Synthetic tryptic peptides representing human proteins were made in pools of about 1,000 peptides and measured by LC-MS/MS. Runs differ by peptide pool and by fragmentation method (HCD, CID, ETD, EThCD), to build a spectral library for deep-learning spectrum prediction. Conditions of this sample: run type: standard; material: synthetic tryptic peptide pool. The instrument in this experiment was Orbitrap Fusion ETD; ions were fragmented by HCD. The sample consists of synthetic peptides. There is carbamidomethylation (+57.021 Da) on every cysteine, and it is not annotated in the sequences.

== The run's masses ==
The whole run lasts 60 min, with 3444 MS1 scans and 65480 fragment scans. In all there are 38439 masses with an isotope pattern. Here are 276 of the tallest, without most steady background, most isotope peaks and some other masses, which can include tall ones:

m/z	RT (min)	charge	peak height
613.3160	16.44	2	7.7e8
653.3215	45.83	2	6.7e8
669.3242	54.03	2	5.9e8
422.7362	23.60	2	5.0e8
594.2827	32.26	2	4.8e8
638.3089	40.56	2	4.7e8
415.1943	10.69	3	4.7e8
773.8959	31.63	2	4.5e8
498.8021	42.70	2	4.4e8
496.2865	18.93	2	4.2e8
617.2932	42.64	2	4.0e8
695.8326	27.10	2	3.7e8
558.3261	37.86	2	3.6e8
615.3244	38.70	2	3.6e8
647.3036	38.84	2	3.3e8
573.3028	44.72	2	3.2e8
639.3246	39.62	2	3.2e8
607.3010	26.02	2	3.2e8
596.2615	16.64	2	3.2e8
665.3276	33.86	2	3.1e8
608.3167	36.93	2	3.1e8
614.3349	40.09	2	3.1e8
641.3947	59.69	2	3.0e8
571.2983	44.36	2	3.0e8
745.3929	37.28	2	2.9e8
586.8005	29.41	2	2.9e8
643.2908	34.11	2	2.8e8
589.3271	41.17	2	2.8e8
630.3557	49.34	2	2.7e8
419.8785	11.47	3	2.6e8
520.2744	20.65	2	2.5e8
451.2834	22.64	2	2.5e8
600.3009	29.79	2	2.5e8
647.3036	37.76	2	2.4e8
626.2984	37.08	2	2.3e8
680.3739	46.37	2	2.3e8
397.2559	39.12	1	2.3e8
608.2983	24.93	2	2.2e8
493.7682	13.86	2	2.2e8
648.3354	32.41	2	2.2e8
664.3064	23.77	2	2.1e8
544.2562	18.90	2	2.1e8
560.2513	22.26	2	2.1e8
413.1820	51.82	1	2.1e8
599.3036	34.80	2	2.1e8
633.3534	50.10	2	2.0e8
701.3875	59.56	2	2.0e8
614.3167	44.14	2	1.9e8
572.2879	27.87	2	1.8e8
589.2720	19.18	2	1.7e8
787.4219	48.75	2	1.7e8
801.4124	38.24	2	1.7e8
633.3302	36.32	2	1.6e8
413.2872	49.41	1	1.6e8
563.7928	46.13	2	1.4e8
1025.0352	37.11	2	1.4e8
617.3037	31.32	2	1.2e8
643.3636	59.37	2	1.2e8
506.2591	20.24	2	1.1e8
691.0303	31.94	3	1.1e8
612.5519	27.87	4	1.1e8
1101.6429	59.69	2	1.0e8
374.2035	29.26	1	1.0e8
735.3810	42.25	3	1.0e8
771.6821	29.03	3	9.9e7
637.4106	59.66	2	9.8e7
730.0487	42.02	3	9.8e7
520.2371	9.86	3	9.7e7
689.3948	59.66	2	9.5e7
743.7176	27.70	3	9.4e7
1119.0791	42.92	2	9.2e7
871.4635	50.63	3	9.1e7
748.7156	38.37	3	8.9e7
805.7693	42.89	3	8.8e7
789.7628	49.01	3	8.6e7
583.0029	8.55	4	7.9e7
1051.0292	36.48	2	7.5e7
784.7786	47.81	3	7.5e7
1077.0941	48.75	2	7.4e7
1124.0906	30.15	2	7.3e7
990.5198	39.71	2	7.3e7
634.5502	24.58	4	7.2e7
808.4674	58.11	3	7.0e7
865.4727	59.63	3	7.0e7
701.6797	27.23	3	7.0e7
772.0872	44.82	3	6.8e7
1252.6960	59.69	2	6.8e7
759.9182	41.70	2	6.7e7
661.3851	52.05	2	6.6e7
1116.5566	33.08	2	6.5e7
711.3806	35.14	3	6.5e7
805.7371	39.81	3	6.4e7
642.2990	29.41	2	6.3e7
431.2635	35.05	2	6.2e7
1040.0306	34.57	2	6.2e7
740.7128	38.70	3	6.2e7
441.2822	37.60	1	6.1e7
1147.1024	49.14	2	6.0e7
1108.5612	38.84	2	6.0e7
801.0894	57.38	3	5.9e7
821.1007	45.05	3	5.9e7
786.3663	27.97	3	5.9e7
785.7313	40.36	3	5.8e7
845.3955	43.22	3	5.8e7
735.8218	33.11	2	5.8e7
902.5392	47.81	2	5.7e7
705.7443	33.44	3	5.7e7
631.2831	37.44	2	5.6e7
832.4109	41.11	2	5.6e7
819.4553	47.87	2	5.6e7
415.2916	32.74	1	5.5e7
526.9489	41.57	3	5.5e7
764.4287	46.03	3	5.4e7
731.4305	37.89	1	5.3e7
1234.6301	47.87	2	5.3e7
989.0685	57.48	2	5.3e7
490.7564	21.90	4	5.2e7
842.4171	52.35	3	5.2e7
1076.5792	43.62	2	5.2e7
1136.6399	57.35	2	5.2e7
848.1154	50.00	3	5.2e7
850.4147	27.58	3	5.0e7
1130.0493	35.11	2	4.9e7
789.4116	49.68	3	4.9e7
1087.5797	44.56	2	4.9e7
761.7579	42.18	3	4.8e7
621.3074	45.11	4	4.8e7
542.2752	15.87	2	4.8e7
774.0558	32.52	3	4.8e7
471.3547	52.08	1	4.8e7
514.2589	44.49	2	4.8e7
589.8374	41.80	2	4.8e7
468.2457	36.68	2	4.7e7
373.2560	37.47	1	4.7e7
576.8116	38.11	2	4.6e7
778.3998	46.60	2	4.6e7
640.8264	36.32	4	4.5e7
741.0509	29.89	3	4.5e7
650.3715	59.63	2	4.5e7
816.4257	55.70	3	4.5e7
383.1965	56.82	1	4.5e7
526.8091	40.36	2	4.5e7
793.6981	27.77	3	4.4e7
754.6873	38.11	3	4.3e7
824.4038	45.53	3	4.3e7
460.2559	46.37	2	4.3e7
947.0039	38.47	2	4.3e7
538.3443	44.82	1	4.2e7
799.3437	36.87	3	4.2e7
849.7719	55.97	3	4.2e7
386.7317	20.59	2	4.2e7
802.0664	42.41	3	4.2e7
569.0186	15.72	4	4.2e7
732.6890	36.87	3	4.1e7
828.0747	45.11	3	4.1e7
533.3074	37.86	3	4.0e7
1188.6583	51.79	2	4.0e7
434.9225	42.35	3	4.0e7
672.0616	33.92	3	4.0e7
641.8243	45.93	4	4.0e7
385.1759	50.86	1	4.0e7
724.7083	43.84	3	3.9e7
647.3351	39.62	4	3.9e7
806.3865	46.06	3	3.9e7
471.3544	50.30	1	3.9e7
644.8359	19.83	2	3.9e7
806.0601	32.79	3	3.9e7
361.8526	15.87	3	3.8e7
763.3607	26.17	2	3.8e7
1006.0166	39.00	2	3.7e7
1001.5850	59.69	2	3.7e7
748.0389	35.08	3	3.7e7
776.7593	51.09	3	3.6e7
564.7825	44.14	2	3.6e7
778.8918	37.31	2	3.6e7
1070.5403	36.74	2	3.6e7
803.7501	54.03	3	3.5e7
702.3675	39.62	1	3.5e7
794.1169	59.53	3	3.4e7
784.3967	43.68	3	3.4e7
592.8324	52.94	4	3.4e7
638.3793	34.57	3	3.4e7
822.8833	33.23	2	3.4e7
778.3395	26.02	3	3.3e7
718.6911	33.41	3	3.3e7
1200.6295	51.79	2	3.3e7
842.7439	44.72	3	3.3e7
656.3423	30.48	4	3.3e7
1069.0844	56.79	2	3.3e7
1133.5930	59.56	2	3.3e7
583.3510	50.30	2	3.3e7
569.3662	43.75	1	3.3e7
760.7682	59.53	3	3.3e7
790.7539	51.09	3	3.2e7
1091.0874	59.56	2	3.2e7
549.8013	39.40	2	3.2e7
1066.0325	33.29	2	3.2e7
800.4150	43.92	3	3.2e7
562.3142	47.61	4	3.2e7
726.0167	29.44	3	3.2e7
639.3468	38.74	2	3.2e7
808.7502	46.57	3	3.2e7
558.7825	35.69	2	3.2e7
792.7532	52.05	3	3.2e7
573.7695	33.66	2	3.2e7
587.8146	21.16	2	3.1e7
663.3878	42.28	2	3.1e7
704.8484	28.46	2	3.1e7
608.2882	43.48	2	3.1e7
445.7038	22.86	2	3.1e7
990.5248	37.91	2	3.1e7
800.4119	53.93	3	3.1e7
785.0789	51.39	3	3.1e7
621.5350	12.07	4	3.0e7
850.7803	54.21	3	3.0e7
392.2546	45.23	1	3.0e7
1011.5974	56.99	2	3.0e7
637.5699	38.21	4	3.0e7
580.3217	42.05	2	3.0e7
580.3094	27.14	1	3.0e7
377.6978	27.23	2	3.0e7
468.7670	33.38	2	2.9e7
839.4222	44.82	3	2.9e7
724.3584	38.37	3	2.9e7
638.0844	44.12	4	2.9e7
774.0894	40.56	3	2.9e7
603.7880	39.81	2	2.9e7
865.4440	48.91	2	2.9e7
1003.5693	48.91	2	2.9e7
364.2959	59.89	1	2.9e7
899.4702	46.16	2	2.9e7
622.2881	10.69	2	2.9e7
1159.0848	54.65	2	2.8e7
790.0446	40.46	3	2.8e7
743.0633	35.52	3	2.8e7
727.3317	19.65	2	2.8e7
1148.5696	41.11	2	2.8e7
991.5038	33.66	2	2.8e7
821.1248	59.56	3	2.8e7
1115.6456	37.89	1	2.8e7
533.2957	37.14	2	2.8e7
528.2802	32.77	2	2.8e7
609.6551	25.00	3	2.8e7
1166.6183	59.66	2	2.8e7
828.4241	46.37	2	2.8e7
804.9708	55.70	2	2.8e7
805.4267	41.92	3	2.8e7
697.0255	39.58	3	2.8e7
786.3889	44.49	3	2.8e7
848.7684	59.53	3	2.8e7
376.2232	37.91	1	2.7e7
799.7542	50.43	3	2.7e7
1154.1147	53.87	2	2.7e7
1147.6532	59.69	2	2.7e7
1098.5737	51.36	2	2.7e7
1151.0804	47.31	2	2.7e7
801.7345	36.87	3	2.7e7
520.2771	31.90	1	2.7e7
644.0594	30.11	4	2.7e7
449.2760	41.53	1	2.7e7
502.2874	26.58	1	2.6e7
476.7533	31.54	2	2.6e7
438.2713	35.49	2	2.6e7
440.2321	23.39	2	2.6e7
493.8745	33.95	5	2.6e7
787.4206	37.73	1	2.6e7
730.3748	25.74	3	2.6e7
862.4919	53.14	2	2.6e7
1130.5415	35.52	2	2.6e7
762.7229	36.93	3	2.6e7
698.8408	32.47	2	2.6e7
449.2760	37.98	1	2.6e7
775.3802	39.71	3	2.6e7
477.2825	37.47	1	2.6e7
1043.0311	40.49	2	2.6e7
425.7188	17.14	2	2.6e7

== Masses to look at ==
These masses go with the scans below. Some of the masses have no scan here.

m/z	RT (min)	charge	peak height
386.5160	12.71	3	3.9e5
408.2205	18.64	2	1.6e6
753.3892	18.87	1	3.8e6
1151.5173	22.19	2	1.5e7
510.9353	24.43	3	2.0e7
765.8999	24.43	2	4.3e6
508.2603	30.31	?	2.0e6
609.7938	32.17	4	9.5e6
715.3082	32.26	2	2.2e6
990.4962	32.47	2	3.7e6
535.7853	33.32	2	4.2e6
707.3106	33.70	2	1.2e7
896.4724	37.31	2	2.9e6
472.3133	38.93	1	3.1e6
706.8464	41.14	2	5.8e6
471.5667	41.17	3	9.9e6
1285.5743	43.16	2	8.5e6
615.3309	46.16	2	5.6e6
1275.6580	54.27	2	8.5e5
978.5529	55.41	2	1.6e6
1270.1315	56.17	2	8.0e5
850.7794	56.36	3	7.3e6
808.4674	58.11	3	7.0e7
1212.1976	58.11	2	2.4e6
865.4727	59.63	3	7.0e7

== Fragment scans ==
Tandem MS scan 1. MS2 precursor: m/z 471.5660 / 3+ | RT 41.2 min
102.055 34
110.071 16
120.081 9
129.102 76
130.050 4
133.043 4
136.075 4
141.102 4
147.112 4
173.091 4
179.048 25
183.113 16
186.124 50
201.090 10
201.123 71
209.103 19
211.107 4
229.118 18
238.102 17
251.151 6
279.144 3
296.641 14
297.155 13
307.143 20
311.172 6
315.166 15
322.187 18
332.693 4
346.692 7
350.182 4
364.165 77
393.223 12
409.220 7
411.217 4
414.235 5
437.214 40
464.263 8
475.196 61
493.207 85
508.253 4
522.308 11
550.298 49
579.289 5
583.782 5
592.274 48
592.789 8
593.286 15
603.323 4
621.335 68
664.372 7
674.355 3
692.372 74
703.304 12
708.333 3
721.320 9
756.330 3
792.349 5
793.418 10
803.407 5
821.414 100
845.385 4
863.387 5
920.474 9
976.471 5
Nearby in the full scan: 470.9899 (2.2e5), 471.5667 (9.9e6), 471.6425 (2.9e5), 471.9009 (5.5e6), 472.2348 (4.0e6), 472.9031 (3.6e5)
Annotation: 179.048 y1 +C, 307.143 y2 +K, 364.165 y3 +G, 493.207 y4 +E, 592.274 y5 +V, 296.641 y5 2+, 721.320 y6 +E, 792.349 y7 +A, 863.387 y8 +A, 976.471 y9 +L, 592.789 y11 2+ +AH, 229.118 b2 +DL, 437.214 b4 +AH, 550.298 b5 +L, 621.335 b6 +A, 311.172 b6 2+, 692.372 b7 +A, 346.692 b7 2+, 821.414 b8 +E, 920.474 b9 +V, 475.196 y4-H2O, 238.102 y4-H2O 2+, 703.304 y6-H2O, 845.385 y8-H2O, 583.782 y11-H2O 2+, 211.107 b2-H2O, 603.323 b6-H2O, 674.355 b7-H2O, 803.407 b8-H2O, 201.123 a2, 409.220 a4, 522.308 a5, 664.372 a7, 793.418 a8, 173.091 internal AE-CO, 186.124 internal GK, 201.090 internal AE, 209.103 internal AH, 251.151 internal HL, 297.155 internal EGK-H2O, 315.166 internal EGK, 322.187 internal LAH, 393.223 internal AHLA, 414.235 internal VEGK, 102.055 imm(E), 110.071 imm(H), 133.043 imm(C(cam)), 593.286 y5 M+1
Peptide call: DLAHLAAEVEGKC (very strong)

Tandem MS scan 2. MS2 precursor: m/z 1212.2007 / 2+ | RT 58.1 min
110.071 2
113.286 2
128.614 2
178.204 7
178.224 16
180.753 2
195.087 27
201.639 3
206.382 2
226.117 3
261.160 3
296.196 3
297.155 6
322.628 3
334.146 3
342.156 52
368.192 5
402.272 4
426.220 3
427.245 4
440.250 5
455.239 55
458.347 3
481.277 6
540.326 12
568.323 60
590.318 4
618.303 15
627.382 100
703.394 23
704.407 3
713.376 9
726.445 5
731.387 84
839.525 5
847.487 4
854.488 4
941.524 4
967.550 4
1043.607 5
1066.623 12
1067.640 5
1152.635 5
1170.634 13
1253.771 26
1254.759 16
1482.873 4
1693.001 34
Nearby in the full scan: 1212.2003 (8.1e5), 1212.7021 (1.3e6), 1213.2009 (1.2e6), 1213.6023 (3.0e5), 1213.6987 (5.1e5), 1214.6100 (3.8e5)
Annotation: 402.272 y4, 627.382 y6 +PQ, 726.445 y7 +V, 839.525 y8 +L, 1253.771 y12, 1482.873 y14 +TQ, 1693.001 y16 +PI, 195.087 b2 +GH, 342.156 b3 +F, 455.239 b4 +L, 568.323 b5 +L, 731.387 b6 +Y, 941.524 b8 +PI, 1170.634 b10 +TQ, 713.376 b6-H2O, 427.245 a4, 540.326 a5, 703.394 a6, 226.117 internal QP, 261.160 internal FL, 297.155 internal PQA, 368.192 internal PQAA, 440.250 internal PITQ, 481.277 internal PQAAL, 110.071 imm(H), 704.407 a6 M+1, 1254.759 y12 M+1
Peptide call: GHFLLYPITQPLGFLVPQAALK (very strong)

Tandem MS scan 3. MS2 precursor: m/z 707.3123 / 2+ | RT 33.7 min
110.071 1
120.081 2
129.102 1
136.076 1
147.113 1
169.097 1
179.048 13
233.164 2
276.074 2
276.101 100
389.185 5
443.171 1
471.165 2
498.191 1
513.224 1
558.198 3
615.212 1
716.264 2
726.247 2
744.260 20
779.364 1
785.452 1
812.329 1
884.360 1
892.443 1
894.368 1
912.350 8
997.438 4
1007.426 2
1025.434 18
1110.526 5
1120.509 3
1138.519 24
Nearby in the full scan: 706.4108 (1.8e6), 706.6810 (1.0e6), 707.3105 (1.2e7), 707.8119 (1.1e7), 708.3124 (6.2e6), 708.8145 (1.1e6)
Annotation: 179.048 y1 +C, 276.101 y2 +P, 389.185 y3 +L, 471.165 b4, 558.198 b5 +S, 744.260 b7 +GE, 912.350 b9 +PA, 1025.434 b10 +L, 513.224 b10 2+, 1138.519 b11 +L, 726.247 b7-H2O, 1007.426 b10-H2O, 1120.509 b11-H2O, 443.171 a4, 716.264 a7, 884.360 a9, 997.438 a10, 1110.526 a11, 169.097 internal PA, 110.071 imm(H)
Peptide call: MDSHSGEPALLPC (very strong)

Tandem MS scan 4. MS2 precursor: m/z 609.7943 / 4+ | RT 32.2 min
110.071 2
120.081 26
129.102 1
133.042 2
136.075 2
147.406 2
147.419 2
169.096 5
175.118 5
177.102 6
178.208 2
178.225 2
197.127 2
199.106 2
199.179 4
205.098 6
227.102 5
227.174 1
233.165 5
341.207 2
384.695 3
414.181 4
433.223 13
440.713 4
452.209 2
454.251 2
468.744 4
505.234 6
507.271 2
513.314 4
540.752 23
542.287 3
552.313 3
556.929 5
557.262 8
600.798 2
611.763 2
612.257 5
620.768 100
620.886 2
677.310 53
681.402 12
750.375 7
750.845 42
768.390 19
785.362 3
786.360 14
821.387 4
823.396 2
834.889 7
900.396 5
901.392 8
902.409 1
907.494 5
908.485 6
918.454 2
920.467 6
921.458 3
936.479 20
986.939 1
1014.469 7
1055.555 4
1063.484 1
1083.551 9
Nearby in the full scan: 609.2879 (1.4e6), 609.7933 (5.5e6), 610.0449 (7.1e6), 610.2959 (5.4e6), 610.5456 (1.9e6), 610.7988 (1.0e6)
Annotation: 175.118 y1 +R, 507.271 y4 +GFQ, 440.713 y7 2+ +CGR, 505.234 y8 2+ +E, 540.752 y9 2+ +A, 620.768 y10 2+ +C, 414.181 y10 3+, 677.310 y11 2+ +L, 750.845 y12 2+ +F, 786.360 y13 2+ +A, 834.889 y14 2+ +P, 556.929 y14 3+, 227.174 b2 +LL, 552.313 b5 +THS, 768.390 b7 +SE, 384.695 b7 2+, 433.223 b8 2+ +P, 936.479 b9 +A, 468.744 b9 2+, 1083.551 b10 +F, 1063.484 y9-NH3, 611.763 y10-H2O 2+, 612.257 y10-NH3 2+, 750.375 b7-H2O, 199.179 a2, 908.485 a9, 1055.555 a10, 169.096 internal PA, 177.102 internal GF-CO, 199.106 internal EP-CO, 205.098 internal GF, 227.102 internal EP, 110.071 imm(H), 120.081 imm(F), 133.042 imm(C(cam)), 557.262 y14 3+ M+1
Peptide call: LLTHSSEPAFLCAECGRGFQR (very strong)

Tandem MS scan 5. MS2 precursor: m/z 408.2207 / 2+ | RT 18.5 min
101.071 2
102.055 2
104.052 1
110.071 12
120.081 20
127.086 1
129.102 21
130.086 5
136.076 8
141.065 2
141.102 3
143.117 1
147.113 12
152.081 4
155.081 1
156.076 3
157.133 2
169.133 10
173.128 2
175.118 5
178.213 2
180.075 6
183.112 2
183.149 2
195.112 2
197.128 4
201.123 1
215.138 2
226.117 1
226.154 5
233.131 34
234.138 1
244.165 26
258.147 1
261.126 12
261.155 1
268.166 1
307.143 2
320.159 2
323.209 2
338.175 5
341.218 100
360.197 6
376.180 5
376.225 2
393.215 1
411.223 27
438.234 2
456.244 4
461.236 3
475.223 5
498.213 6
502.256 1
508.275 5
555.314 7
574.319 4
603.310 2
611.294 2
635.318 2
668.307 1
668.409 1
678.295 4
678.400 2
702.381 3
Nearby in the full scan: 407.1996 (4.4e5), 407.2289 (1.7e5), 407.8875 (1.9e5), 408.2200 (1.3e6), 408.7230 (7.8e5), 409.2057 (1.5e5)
Annotation: 147.113 y1 +K, 244.165 y2 +P, 341.218 y3 +P, 456.244 y4 +D, 555.314 y5 +V, 261.126 b2 +M[Oxidation]I, 360.197 b3 +V, 475.223 b4 +D, 129.102 y1-H2O, 130.086 y1-NH3, 226.154 y2-H2O, 323.209 y3-H2O, 438.234 y4-H2O, 197.128 b2-CH4SO, 411.223 b4-CH4SO, 508.275 b5-CH4SO, 233.131 a2, 376.225 parent-CH4SO 2+, 195.112 internal PP, 104.052 imm(M), 234.138 a2 M+1
Peptide call: M[Oxidation]IVDPPK (very strong)

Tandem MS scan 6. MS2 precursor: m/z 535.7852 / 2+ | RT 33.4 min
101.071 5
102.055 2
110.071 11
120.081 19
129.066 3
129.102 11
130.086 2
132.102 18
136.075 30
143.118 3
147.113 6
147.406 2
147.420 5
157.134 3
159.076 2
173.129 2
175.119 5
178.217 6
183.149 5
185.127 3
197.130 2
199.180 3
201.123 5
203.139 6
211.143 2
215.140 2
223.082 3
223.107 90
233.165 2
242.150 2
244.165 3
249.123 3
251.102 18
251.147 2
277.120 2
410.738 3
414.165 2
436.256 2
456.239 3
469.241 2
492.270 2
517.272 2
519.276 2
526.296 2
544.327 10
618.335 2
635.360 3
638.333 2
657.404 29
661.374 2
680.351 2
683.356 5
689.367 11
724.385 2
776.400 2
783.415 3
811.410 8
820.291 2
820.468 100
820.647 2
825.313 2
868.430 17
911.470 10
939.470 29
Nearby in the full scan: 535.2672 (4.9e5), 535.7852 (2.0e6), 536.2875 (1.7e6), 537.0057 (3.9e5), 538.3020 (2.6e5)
Annotation: 132.102 y1 +L, 203.139 y2 +A, 657.404 y7, 820.468 y8 +Y, 410.738 y8 2+, 492.270 y9 2+ +Y, 251.102 b2 +SY, 414.165 b3 +Y, 683.356 b5 +LR, 811.410 b7 +GA, 868.430 b8 +G, 939.470 b9 +A, 185.127 y2-H2O, 242.150 y3-H2O, 223.107 a2, 783.415 a7, 911.470 a9, 101.071 internal GA-CO, 129.066 internal GA, 136.075 imm(Y)
Peptide call: SYYLRGAGAL (very strong)

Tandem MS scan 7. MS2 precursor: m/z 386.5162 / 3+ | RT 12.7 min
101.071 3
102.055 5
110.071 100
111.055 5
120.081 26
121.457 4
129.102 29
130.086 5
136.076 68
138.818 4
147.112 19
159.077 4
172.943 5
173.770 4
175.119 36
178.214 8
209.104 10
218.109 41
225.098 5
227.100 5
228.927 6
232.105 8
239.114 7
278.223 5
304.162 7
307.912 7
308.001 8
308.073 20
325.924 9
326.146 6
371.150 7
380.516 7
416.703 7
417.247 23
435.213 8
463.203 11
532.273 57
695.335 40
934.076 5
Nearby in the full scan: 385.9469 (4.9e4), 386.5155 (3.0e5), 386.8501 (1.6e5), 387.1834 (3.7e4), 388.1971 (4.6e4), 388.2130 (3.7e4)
Annotation: 175.119 y1 +R, 304.162 y2 +E, 417.247 y3 +L, 532.273 y4 +D, 695.335 y5 +Y, 416.703 y6 2+ +H, 239.114 b2 +HT, 326.146 b3 +S, 463.203 b4 +H, 232.105 b4 2+, 371.150 b6 2+ +YD, 111.055 b2-H2O 2+, 435.213 a4, 380.516 parent-H2O 3+, 225.098 internal SH, 102.055 imm(E), 110.071 imm(H), 136.076 imm(Y)
Peptide call: HTSHYDLER (very strong)

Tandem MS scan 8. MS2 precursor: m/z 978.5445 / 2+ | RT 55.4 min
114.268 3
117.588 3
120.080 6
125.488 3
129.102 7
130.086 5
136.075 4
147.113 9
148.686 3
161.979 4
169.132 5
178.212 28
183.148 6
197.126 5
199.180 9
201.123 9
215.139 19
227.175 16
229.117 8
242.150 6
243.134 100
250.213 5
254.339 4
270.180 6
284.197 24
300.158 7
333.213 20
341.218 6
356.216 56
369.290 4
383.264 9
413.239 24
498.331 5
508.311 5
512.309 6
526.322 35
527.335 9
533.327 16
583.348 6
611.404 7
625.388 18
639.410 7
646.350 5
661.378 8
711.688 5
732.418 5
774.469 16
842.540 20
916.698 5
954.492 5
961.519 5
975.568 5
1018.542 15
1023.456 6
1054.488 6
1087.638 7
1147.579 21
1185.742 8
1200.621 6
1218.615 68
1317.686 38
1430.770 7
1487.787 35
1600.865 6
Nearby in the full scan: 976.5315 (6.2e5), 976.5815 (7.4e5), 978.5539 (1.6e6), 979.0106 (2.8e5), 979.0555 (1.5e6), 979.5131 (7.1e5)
Annotation: 147.113 y1 +K, 333.213 y3 +SV, 533.327 y5 +SL, 661.378 y6 +Q, 774.469 y7 +L, 1018.542 y9 +ED, 1147.579 y10 +E, 1218.615 y11 +A, 1317.686 y12 +V, 1430.770 y13 +L, 1487.787 y14 +G, 1600.865 y15 +I, 243.134 b2 +IE, 356.216 b3 +I, 526.322 b5 +IG, 639.410 b6 +L, 129.102 y1-H2O, 130.086 y1-NH3, 508.311 b5-H2O, 215.139 a2, 498.331 a5, 611.404 a6, 199.180 internal II-CO, 201.123 internal SL, 227.175 internal II, 229.117 internal DL, 242.150 internal LQ, 270.180 internal GLV, 284.197 internal IIG, 300.158 internal VAE, 341.218 internal GLVA, 383.264 internal IGLV, 413.239 internal EIIG
Peptide call: IEIIGLVAEEDLQSLSVK (strong)

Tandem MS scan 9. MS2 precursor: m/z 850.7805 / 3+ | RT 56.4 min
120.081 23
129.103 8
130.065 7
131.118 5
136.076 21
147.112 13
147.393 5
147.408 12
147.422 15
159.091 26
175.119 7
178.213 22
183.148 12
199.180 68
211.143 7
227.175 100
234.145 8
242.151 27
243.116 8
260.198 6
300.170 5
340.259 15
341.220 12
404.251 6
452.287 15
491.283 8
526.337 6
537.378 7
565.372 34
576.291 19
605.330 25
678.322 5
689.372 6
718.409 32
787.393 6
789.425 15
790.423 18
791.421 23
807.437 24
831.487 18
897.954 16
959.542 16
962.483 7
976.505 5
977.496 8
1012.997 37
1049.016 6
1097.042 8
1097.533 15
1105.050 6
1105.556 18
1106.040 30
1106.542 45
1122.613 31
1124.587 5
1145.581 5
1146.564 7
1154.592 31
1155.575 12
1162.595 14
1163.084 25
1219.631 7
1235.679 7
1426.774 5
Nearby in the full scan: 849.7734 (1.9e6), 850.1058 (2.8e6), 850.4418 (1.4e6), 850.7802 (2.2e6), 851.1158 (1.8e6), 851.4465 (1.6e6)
Annotation: 147.112 y1 +K, 234.145 y2 +S, 404.251 y4 +GL, 491.283 y5 +S, 605.330 y6 +N, 718.409 y7 +L, 831.487 y8 +L, 959.542 y9 +Q, 1122.613 y10 +Y, 897.954 y16 2+, 962.483 y17 2+ +E, 1012.997 y18 2+ +T, 1106.040 y19 2+ +W, 227.175 b2 +IL, 340.259 b3 +I, 526.337 b4 +W, 129.103 y1-H2O, 1097.042 y19-H2O 2+, 1097.533 y19-NH3 2+, 787.393 b13-H2O 2+, 199.180 a2, 242.151 internal QL, 300.170 internal IW, 341.220 internal LLN, 136.076 imm(Y), 159.091 imm(W), 1106.542 y19 2+ M+1
Peptide call: ILIWTEDGHSYIYQLLNSGLSK (very strong)

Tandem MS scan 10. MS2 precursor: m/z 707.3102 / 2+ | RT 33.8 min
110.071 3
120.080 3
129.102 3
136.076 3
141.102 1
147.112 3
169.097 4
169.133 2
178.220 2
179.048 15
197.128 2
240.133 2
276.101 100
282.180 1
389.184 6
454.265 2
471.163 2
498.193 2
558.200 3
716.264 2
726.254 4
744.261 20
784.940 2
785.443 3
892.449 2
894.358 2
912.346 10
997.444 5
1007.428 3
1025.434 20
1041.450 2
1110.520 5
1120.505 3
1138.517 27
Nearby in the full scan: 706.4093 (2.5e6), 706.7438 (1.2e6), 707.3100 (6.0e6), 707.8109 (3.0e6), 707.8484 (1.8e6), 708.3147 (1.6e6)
Same precursor as scan 3 and at about the same time. Shared peaks include scan 3's b5, b7, b9, b10, b11, y1, y2 and y3.
Annotation: 179.048 y1 +C, 276.101 y2 +P, 389.184 y3 +L, 471.163 b4, 558.200 b5 +S, 744.261 b7 +GE, 912.346 b9 +PA, 1025.434 b10 +L, 1138.517 b11 +L, 726.254 b7-H2O, 1007.428 b10-H2O, 1120.505 b11-H2O, 716.264 a7, 997.444 a10, 1110.520 a11, 141.102 internal PA-CO, 169.097 internal PA, 282.180 internal PAL, 110.071 imm(H)
Peptide call: MDSHSGEPALLPC (very strong)

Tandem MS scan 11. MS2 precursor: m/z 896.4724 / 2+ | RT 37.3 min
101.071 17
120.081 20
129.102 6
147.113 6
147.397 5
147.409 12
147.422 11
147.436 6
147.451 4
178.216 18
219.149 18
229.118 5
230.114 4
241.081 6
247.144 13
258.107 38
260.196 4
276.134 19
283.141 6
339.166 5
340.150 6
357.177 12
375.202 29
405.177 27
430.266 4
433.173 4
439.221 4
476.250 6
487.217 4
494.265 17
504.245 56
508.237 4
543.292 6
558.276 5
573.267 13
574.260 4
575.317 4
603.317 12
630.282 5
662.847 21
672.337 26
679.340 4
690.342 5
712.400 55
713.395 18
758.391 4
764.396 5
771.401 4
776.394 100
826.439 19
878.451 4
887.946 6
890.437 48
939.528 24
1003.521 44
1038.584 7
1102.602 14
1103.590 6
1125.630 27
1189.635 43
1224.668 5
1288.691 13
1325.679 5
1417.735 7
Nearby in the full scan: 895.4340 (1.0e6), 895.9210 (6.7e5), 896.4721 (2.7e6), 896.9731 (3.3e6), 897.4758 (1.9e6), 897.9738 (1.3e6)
Annotation: 147.113 y1 +K, 260.196 y2 +I, 494.265 y4 +SM[Oxidation], 679.340 y6 +GQ, 776.394 y7 +P, 890.437 y8 +N, 1003.521 y9 +L, 1102.602 y10 +V, 1189.635 y11 +S, 1288.691 y12 +V, 1417.735 y13 +E, 247.144 b2 +VF, 375.202 b3 +Q, 504.245 b4 +E, 603.317 b5 +V, 690.342 b6 +S, 129.102 y1-H2O, 430.266 y4-CH4SO, 476.250 y4-H2O, 712.400 y7-CH4SO, 758.391 y7-H2O, 826.439 y8-CH4SO, 939.528 y9-CH4SO, 1038.584 y10-CH4SO, 543.292 y10-NH3 2+, 1125.630 y11-CH4SO, 764.396 y14-H2O 2+, 487.217 b4-NH3, 672.337 b6-H2O, 771.401 b7-H2O, 219.149 a2, 575.317 a5, 887.946 parent-NH3 2+, 229.118 internal EV, 230.114 internal QE-CO, 258.107 internal QE, 276.134 internal FQ, 283.141 internal PGQ, 339.166 internal QEV-H2O, 357.177 internal QEV, 405.177 internal FQE, 630.282 internal PGQSM[Oxidation]I, 101.071 imm(Q), 120.081 imm(F), 713.395 y7-CH4SO M+1, 1103.590 y10 M+1
Peptide call: VFQEVSVLNPGQSM[Oxidation]IK (very strong)

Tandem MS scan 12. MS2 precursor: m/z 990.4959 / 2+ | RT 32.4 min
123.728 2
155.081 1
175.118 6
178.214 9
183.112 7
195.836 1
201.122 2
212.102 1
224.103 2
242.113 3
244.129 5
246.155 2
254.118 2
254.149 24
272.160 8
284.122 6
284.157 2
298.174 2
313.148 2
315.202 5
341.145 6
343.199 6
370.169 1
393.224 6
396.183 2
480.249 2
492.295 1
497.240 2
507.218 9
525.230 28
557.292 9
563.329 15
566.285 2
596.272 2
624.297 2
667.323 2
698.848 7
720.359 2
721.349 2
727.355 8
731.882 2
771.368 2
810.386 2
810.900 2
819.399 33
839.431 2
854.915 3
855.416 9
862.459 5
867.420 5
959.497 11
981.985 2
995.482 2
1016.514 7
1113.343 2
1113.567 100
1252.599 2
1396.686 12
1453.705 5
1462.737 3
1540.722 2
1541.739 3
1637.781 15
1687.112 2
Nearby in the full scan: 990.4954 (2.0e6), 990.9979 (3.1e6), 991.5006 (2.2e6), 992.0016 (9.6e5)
Annotation: 175.118 y1 +R, 246.155 y2 +A, 393.224 y3 +F, 492.295 y4 +V, 563.329 y5 +A, 959.497 y9, 1016.514 y10 +G, 1113.567 y11 +P, 557.292 y11 2+, 1396.686 y14 +PGE, 698.848 y14 2+, 1453.705 y15 +G, 727.355 y15 2+, 1540.722 y16 +S, 1637.781 y17 +P, 819.399 y17 2+, 854.915 y18 2+ +A, 272.160 b3 +TAV, 343.199 b4 +A, 867.420 b10, 810.386 y17-H2O 2+, 155.081 b2-H2O, 254.149 b3-H2O, 566.285 b7-H2O, 720.359 b9-H2O, 315.202 a4, 839.431 a10, 981.985 parent-NH3 2+, 212.102 internal GPG, 224.103 internal PSG-H2O, 242.113 internal PSG, 284.122 internal PGE, 313.148 internal APSG, 341.145 internal GPGE, 396.183 internal PSGPG, 525.230 internal PSGPGE, 810.900 y17-H2O 2+ M+1, 1541.739 y16 M+1
Peptide call: TAVAPSGPGEPGPPSDAVFAR (very strong)

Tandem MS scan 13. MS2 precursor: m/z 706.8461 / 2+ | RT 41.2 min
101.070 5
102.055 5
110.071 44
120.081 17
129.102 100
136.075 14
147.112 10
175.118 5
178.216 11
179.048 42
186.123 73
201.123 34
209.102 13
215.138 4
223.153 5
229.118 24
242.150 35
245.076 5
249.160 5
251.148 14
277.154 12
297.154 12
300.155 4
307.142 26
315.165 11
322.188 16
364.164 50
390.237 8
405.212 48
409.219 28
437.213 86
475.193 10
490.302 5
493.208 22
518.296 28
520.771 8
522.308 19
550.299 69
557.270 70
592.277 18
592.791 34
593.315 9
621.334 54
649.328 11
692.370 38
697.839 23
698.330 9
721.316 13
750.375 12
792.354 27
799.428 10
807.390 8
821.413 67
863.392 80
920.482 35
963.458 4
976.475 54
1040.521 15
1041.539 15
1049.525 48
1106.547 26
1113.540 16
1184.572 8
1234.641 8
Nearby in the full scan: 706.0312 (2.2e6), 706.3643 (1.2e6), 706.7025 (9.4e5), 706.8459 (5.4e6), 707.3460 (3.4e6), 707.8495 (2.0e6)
Same neutral mass as scan 1, in a different charge state and at about the same time. Recurring here: that scan's y3, y4, y5, y6, y7, y8, y9 and y11 2+.
Annotation: 179.048 y1 +C, 307.142 y2 +K, 364.164 y3 +G, 493.208 y4 +E, 592.277 y5 +V, 721.316 y6 +E, 792.354 y7 +A, 863.392 y8 +A, 976.475 y9 +L, 1113.540 y10 +H, 557.270 y10 2+, 1184.572 y11 +A, 592.791 y11 2+, 649.328 y12 2+ +L, 229.118 b2 +DL, 300.155 b3 +A, 437.213 b4 +H, 550.299 b5 +L, 621.334 b6 +A, 692.370 b7 +A, 821.413 b8 +E, 920.482 b9 +V, 1049.525 b10 +E, 1106.547 b11 +G, 1234.641 b12 +K, 475.193 y4-H2O, 201.123 a2, 409.219 a4, 522.308 a5, 697.839 parent-H2O 2+, 698.330 parent-NH3 2+, 186.123 internal GK, 209.102 internal AH, 223.153 internal HL-CO, 251.148 internal HL, 297.154 internal EGK-H2O, 315.165 internal EGK, 322.188 internal LAH, 102.055 imm(E), 110.071 imm(H)
Peptide call: DLAHLAAEVEGKC (very strong)

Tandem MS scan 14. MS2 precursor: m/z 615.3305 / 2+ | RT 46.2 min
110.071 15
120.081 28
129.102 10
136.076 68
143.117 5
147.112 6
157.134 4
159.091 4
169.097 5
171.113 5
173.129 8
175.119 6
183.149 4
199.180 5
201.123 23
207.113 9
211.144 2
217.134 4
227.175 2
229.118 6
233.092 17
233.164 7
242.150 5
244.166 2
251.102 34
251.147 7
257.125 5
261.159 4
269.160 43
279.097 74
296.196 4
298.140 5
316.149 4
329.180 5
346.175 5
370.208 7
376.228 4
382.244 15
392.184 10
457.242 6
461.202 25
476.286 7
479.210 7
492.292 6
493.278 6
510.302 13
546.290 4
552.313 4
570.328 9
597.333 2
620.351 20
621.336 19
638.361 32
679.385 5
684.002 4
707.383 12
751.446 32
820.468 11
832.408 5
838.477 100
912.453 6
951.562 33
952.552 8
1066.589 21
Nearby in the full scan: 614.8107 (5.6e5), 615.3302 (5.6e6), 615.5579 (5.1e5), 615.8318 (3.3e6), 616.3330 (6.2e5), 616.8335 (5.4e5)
Annotation: 269.160 y2 +HL, 382.244 y3 +L, 510.302 y4 +Q, 638.361 y5 +Q, 751.446 y6 +I, 376.228 y6 2+, 838.477 y7 +S, 951.562 y8 +I, 476.286 y8 2+, 1066.589 y9 +D, 279.097 b2 +YD, 392.184 b3 +I, 479.210 b4 +S, 251.147 y2-H2O, 492.292 y4-H2O, 493.278 y4-NH3, 621.336 y5-NH3, 820.468 y7-H2O, 461.202 b4-H2O, 251.102 a2, 173.129 internal IS-CO, 201.123 internal IS, 229.118 internal DI, 242.150 internal IQ, 257.125 internal QQ, 298.140 internal DIS-H2O, 316.149 internal DIS, 329.180 internal SIQ, 370.208 internal IQQ, 457.242 internal SIQQ, 110.071 imm(H), 136.076 imm(Y), 952.552 y8 M+1
Peptide call: YDISIQQLHL (very strong)

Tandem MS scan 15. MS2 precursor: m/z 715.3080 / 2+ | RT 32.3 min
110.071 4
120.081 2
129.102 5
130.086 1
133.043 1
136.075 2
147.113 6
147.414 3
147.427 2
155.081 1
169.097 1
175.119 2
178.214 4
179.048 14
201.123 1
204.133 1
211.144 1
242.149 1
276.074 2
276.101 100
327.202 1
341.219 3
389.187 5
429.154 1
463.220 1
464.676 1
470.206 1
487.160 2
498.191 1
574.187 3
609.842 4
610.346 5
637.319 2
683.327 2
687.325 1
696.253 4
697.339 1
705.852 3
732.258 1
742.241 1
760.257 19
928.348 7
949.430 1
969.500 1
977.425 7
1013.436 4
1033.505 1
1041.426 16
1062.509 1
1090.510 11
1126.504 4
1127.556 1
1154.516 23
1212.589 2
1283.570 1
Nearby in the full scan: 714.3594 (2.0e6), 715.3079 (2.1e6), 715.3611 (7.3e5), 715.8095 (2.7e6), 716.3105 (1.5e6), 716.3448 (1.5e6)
Compared with scan 3, this peptide measures about 15.99 Da heavier. The peaks in common include scan 3's y1, y2 and y3. Moved by the same mass: scan 3's b4 to 487.160, b5 to 574.187, b7 to 760.257, b9 to 928.348, b10 to 1041.426.
Annotation: 179.048 y1 +C, 276.101 y2 +P, 389.187 y3 +L, 487.160 b4, 574.187 b5 +S, 760.257 b7 +GE, 429.154 b8 2+ +P, 928.348 b9 +A, 464.676 b9 2+, 1041.426 b10 +L, 1154.516 b11 +L, 1062.509 y10-H2O, 696.253 b7-CH4SO, 742.241 b7-H2O, 977.425 b10-CH4SO, 1090.510 b11-CH4SO, 732.258 a7, 1013.436 a10, 1126.504 a11, 169.097 internal PA, 211.144 internal LP, 110.071 imm(H), 133.043 imm(C(cam))
Peptide call: M[Oxidation]DSHSGEPALLPC (very strong)

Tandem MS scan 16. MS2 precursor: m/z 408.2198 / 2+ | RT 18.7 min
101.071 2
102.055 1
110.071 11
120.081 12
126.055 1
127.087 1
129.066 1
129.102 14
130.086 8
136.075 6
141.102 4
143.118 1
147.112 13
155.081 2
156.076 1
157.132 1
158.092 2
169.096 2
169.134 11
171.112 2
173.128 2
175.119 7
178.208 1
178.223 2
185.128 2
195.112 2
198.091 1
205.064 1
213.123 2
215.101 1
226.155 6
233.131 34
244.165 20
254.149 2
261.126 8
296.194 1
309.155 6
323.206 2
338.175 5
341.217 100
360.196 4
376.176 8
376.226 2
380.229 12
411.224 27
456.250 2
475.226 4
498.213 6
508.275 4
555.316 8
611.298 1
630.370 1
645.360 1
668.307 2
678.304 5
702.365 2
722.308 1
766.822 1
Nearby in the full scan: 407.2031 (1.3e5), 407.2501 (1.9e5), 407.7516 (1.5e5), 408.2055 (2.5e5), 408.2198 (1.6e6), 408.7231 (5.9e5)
Same precursor as scan 5 and at about the same time. Shared peaks include that scan's b2, b3, b4, y1, y2, y3, y4 and y5.
Annotation: 147.112 y1 +K, 244.165 y2 +P, 341.217 y3 +P, 456.250 y4 +D, 555.316 y5 +V, 261.126 b2 +M[Oxidation]I, 360.196 b3 +V, 475.226 b4 +D, 129.102 y1-H2O, 130.086 y1-NH3, 226.155 y2-H2O, 323.206 y3-H2O, 296.194 b3-CH4SO, 411.224 b4-CH4SO, 508.275 b5-CH4SO, 233.131 a2, 376.226 parent-CH4SO 2+, 195.112 internal PP, 215.101 internal VD
Peptide call: M[Oxidation]IVDPPK (very strong)

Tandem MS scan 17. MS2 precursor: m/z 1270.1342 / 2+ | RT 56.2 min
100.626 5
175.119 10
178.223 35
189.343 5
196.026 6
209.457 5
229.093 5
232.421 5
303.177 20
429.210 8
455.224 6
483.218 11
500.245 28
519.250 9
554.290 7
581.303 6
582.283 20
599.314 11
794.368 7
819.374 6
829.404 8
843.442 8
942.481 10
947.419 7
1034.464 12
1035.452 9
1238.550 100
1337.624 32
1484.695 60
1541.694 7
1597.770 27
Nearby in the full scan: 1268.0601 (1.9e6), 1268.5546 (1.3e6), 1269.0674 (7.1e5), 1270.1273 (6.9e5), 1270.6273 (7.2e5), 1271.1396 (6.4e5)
Annotation: 175.119 y1 +R, 303.177 y2 +Q, 519.250 y4 +SE, 819.374 y6 +NW, 1034.464 y8 +SQ, 1238.550 y10 +GF, 1337.624 y11 +V, 1484.695 y12 +F, 1597.770 y13 +I, 500.245 b5, 599.314 b6 +V, 829.404 b8 +TE, 942.481 b9 +I, 483.218 b5-NH3, 581.303 b6-H2O, 582.283 b6-NH3, 229.093 internal NN, 429.210 internal TNNV, 1035.452 y8 M+1
Peptide call: VATNNVTEIIFVGFSQNWSEQR (very strong)

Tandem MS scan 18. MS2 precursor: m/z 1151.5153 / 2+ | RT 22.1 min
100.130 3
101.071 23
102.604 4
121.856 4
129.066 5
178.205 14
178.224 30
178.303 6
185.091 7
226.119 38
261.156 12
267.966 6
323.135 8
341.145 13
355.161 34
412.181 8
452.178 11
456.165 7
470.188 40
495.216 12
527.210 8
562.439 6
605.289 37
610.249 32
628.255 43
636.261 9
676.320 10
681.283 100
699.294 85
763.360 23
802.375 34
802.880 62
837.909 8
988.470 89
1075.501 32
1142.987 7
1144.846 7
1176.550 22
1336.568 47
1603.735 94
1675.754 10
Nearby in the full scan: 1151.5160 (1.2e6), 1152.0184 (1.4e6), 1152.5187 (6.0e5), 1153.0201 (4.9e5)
Annotation: 261.156 y2 +NK, 605.289 y5 +SQE, 676.320 y6 +A, 763.360 y7 +S, 988.470 y9 +PQ, 1075.501 y10 +S, 1176.550 y11 +T, 1336.568 y12 +C, 1603.735 y15 +PGI, 802.375 y15 2+, 341.145 b3 +DPQ, 470.188 b4 +E, 527.210 b5 +G, 628.255 b6 +T, 699.294 b7 +A, 323.135 b3-H2O, 452.178 b4-H2O, 610.249 b6-H2O, 681.283 b7-H2O, 185.091 a2, 226.119 internal PQ, 355.161 internal PQE, 412.181 internal PQEG, 101.071 imm(Q), 802.880 y15 2+ M+1
Peptide call: DPQEGTAPGICTSPQSASQENK (very strong)

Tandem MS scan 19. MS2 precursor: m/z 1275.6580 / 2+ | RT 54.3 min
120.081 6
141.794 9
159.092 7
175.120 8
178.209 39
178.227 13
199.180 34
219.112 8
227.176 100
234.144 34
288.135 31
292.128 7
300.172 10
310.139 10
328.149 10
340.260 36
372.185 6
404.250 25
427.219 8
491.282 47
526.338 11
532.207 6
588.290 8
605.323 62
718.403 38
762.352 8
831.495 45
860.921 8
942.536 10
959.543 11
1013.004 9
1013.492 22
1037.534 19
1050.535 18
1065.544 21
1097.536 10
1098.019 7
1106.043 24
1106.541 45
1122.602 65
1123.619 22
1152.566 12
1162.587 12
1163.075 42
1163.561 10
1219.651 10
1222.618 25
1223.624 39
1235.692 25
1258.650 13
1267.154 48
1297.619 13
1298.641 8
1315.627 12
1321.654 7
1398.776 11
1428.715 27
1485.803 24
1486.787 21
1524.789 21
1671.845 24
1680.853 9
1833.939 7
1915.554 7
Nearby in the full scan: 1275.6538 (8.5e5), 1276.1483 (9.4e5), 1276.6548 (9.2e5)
Same neutral mass as scan 9, at another charge, but 2 min earlier. The peaks in common include scan 9's y5, y6, y7, y8, y9, y10, y18 2+ and y19 2+.
Annotation: 234.144 y2 +SK, 404.250 y4 +GL, 491.282 y5 +S, 605.323 y6 +N, 718.403 y7 +L, 831.495 y8 +L, 959.543 y9 +Q, 1122.602 y10 +Y, 1235.692 y11 +I, 1398.776 y12 +Y, 1485.803 y13 +S, 1013.004 y18 2+, 1106.043 y19 2+ +W, 1162.587 y20 2+ +I, 227.176 b2 +IL, 340.260 b3 +I, 526.338 b4 +W, 1065.544 b9, 1152.566 b10 +S, 1315.627 b11 +Y, 1428.715 b12 +I, 588.290 y6-NH3, 942.536 y9-NH3, 1097.536 y19-NH3 2+, 1297.619 b11-H2O, 199.180 a2, 1037.534 a9, 1267.154 parent-NH3 2+, 288.135 internal WT, 292.128 internal YQ, 300.172 internal IW, 372.185 internal LNSG, 532.207 internal WTED, 159.092 imm(W), 1013.492 y18 2+ M+1, 1098.019 y19-NH3 2+ M+1, 1106.541 y19 2+ M+1, 1123.619 y10 M+1, 1298.641 b11-H2O M+1, 1486.787 y13 M+1
Peptide call: ILIWTEDGHSYIYQLLNSGLSK (strong)

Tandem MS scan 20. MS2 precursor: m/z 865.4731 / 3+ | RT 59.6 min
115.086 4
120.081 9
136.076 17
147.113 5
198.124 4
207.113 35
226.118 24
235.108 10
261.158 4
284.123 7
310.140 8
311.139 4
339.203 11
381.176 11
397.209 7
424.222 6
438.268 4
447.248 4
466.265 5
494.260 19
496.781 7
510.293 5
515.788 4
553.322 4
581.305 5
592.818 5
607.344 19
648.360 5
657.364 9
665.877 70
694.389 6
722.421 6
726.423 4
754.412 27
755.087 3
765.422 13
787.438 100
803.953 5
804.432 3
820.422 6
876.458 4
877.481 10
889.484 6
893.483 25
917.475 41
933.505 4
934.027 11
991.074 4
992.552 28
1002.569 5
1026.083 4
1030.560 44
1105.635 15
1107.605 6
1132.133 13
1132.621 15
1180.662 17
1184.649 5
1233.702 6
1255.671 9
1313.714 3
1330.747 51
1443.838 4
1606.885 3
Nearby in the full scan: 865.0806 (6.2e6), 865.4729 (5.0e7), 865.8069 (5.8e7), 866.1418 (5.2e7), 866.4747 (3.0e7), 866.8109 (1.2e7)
Annotation: 147.113 y1 +K, 581.305 y4 +RYD, 694.389 y5 +L, 765.422 y6 +A, 893.483 y7 +Q, 447.248 y7 2+, 992.552 y8 +V, 496.781 y8 2+, 1105.635 y9 +I, 553.322 y9 2+, 1233.702 y10 +Q, 1330.747 y11 +P, 665.877 y11 2+, 1443.838 y12 +I, 722.421 y12 2+, 1606.885 y13 +Y, 803.953 y13 2+, 877.481 y14 2+ +F, 934.027 y15 2+ +L, 1026.083 y17 2+ +AI, 1132.133 y19 2+ +PD, 755.087 y19 3+, 1180.662 y20 2+ +P, 787.438 y20 3+, 235.108 b2 +SF, 876.458 y7-NH3, 1313.714 y11-NH3, 657.364 y11-NH3 2+, 207.113 a2, 198.124 internal PQ-CO, 226.118 internal PQ, 261.158 internal LF, 284.123 internal PDA, 310.140 internal PPD, 311.139 internal FY, 339.203 internal IPQ, 381.176 internal PPDA, 397.209 internal PDAI, 424.222 internal LFY, 438.268 internal PQIV, 494.260 internal PPDAI, 510.293 internal PDAIL, 607.344 internal PPDAIL, 120.081 imm(F), 136.076 imm(Y), 1132.621 y19 2+ M+1
Peptide call: SFPPDAILFYIPQIVQALRYDK (very strong)

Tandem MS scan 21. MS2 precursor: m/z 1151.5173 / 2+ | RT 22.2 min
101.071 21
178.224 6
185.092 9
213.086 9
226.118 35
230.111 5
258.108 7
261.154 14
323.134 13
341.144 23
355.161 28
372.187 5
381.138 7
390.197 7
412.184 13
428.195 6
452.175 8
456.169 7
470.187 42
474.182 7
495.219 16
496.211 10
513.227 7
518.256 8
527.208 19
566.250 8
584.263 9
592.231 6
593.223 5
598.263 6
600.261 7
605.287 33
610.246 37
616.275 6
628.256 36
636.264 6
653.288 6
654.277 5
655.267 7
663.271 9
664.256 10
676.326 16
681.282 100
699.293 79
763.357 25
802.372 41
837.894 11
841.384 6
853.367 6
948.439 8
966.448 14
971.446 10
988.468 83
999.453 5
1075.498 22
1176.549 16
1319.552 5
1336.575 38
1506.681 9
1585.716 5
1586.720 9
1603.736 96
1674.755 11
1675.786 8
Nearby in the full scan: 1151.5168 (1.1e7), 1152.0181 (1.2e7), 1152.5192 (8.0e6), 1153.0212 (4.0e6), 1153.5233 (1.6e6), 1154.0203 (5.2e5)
Same precursor as scan 18 and at about the same time. Shared peaks include that scan's y6, y7, y9, y10, y11, y12, y15 and y15 2+.
Annotation: 261.154 y2 +NK, 390.197 y3 +E, 518.256 y4 +Q, 605.287 y5 +S, 676.326 y6 +A, 763.357 y7 +S, 988.468 y9 +PQ, 1075.498 y10 +S, 1176.549 y11 +T, 1336.575 y12 +C, 1506.681 y14 +GI, 1603.736 y15 +P, 802.372 y15 2+, 837.894 y16 2+ +A, 213.086 b2 +DP, 341.144 b3 +Q, 470.187 b4 +E, 527.208 b5 +G, 628.256 b6 +T, 699.293 b7 +A, 853.367 b9 +PG, 966.448 b10 +I, 372.187 y3-H2O, 971.446 y9-NH3, 1319.552 y12-NH3, 1585.716 y15-H2O, 1586.720 y15-NH3, 323.134 b3-H2O, 452.175 b4-H2O, 610.246 b6-H2O, 681.282 b7-H2O, 948.439 b10-H2O, 185.092 a2, 600.261 a6, 226.118 internal PQ, 230.111 internal GTA, 258.108 internal QE, 355.161 internal PQE, 412.184 internal PQEG, 428.195 internal PGIC, 513.227 internal PQEGT, 584.263 internal PQEGTA, 616.275 internal PGICTS, 101.071 imm(Q)
Peptide call: DPQEGTAPGICTSPQSASQENK (very strong)

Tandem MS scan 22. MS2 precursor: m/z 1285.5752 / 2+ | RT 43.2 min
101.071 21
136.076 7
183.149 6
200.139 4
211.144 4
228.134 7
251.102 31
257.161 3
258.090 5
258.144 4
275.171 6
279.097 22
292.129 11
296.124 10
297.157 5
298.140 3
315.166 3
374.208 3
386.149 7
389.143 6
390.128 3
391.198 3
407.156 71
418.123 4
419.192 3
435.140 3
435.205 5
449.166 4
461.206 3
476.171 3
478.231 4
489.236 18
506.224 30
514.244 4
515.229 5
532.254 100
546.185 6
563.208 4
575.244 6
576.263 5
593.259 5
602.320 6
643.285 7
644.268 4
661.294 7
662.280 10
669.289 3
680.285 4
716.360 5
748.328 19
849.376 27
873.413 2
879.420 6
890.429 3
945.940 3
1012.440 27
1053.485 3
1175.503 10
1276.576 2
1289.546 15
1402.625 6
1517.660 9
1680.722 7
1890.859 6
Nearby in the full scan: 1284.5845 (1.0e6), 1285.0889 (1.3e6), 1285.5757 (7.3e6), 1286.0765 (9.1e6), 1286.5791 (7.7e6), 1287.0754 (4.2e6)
Annotation: 275.171 y2 +QK, 435.205 y3 +C, 532.254 y4 +P, 661.294 y5 +E, 748.328 y6 +S, 849.376 y7 +T, 1012.440 y8 +Y, 1175.503 y9 +Y, 1289.546 y10 +N, 1402.625 y11 +I, 1517.660 y12 +D, 1680.722 y13 +Y, 1890.859 y15 +PI, 945.940 y15 2+, 279.097 b2 +DY, 407.156 b3 +Q, 506.224 b4 +V, 593.259 b5 +S, 680.285 b6 +S, 890.429 b8 +PI, 1053.485 b9 +Y, 257.161 y2-H2O, 258.144 y2-NH3, 514.244 y4-H2O, 515.229 y4-NH3, 643.285 y5-H2O, 644.268 y5-NH3, 389.143 b3-H2O, 390.128 b3-NH3, 575.244 b5-H2O, 662.280 b6-H2O, 251.102 a2, 478.231 a4, 1276.576 parent-H2O 2+, 183.149 internal PI-CO, 200.139 internal QV-CO, 211.144 internal PI, 228.134 internal QV, 258.090 internal PC, 292.129 internal YQ, 297.157 internal QVS-H2O, 315.166 internal QVS, 374.208 internal PIY, 386.149 internal PCQ, 391.198 internal YQV, 489.236 internal PIYD, 602.320 internal PIYDI, 716.360 internal PIYDIN, 101.071 imm(Q), 136.076 imm(Y)
Peptide call: DYQVSSPIYDINYYTSEPCQK (very strong)

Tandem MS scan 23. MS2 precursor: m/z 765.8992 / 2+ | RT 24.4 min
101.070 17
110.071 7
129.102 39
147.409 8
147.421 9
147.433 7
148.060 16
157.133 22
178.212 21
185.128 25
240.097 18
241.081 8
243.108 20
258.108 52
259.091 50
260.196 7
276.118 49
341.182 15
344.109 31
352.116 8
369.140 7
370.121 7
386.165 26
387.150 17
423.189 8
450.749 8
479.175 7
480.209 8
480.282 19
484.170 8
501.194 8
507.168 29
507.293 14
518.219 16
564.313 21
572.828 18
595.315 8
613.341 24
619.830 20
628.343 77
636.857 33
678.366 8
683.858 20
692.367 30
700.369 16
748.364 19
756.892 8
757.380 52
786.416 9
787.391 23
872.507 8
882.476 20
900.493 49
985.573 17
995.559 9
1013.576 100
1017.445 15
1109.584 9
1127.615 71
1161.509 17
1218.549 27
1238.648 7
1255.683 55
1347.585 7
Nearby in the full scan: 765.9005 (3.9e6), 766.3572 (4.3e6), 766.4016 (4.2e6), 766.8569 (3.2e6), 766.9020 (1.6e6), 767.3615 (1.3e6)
Annotation: 148.060 y1 +E, 276.118 y2 +Q, 518.219 y4 +NQ, 613.341 b5, 700.369 b6 +S, 900.493 b8 +SL, 450.749 b8 2+, 1013.576 b9 +L, 507.293 b9 2+, 1127.615 b10 +N, 564.313 b10 2+, 1255.683 b11 +Q, 628.343 b11 2+, 692.367 b12 2+ +Q, 258.108 y2-H2O, 259.091 y2-NH3, 386.165 y3-H2O, 387.150 y3-NH3, 501.194 y4-NH3, 882.476 b8-H2O, 995.559 b9-H2O, 1238.648 b11-NH3, 619.830 b11-NH3 2+, 683.858 b12-NH3 2+, 872.507 a8, 985.573 a9, 756.892 parent-H2O 2+, 757.380 parent-NH3 2+, 243.108 internal NQ, 101.070 imm(Q), 110.071 imm(H)
Peptide call: KVFTHSSLLNQQE (very strong)

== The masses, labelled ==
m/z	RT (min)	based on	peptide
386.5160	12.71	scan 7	HTSHYDLER
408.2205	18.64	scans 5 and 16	M[Oxidation]IVDPPK
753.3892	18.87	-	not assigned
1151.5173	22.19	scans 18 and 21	DPQEGTAPGICTSPQSASQENK
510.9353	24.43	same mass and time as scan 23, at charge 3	KVFTHSSLLNQQE
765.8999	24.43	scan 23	KVFTHSSLLNQQE
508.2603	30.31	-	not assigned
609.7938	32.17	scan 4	LLTHSSEPAFLCAECGRGFQR
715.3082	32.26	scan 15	M[Oxidation]DSHSGEPALLPC
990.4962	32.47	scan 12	TAVAPSGPGEPGPPSDAVFAR
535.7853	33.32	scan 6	SYYLRGAGAL
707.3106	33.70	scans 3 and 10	MDSHSGEPALLPC
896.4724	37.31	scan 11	VFQEVSVLNPGQSM[Oxidation]IK
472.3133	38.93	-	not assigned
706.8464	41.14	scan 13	DLAHLAAEVEGKC
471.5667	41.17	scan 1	DLAHLAAEVEGKC
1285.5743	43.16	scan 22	DYQVSSPIYDINYYTSEPCQK
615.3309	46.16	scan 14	YDISIQQLHL
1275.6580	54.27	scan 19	ILIWTEDGHSYIYQLLNSGLSK
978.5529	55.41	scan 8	IEIIGLVAEEDLQSLSVK
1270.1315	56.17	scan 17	VATNNVTEIIFVGFSQNWSEQR
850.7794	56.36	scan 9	ILIWTEDGHSYIYQLLNSGLSK
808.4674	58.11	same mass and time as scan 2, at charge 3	GHFLLYPITQPLGFLVPQAALK
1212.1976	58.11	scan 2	GHFLLYPITQPLGFLVPQAALK
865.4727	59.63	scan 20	SFPPDAILFYIPQIVQALRYDK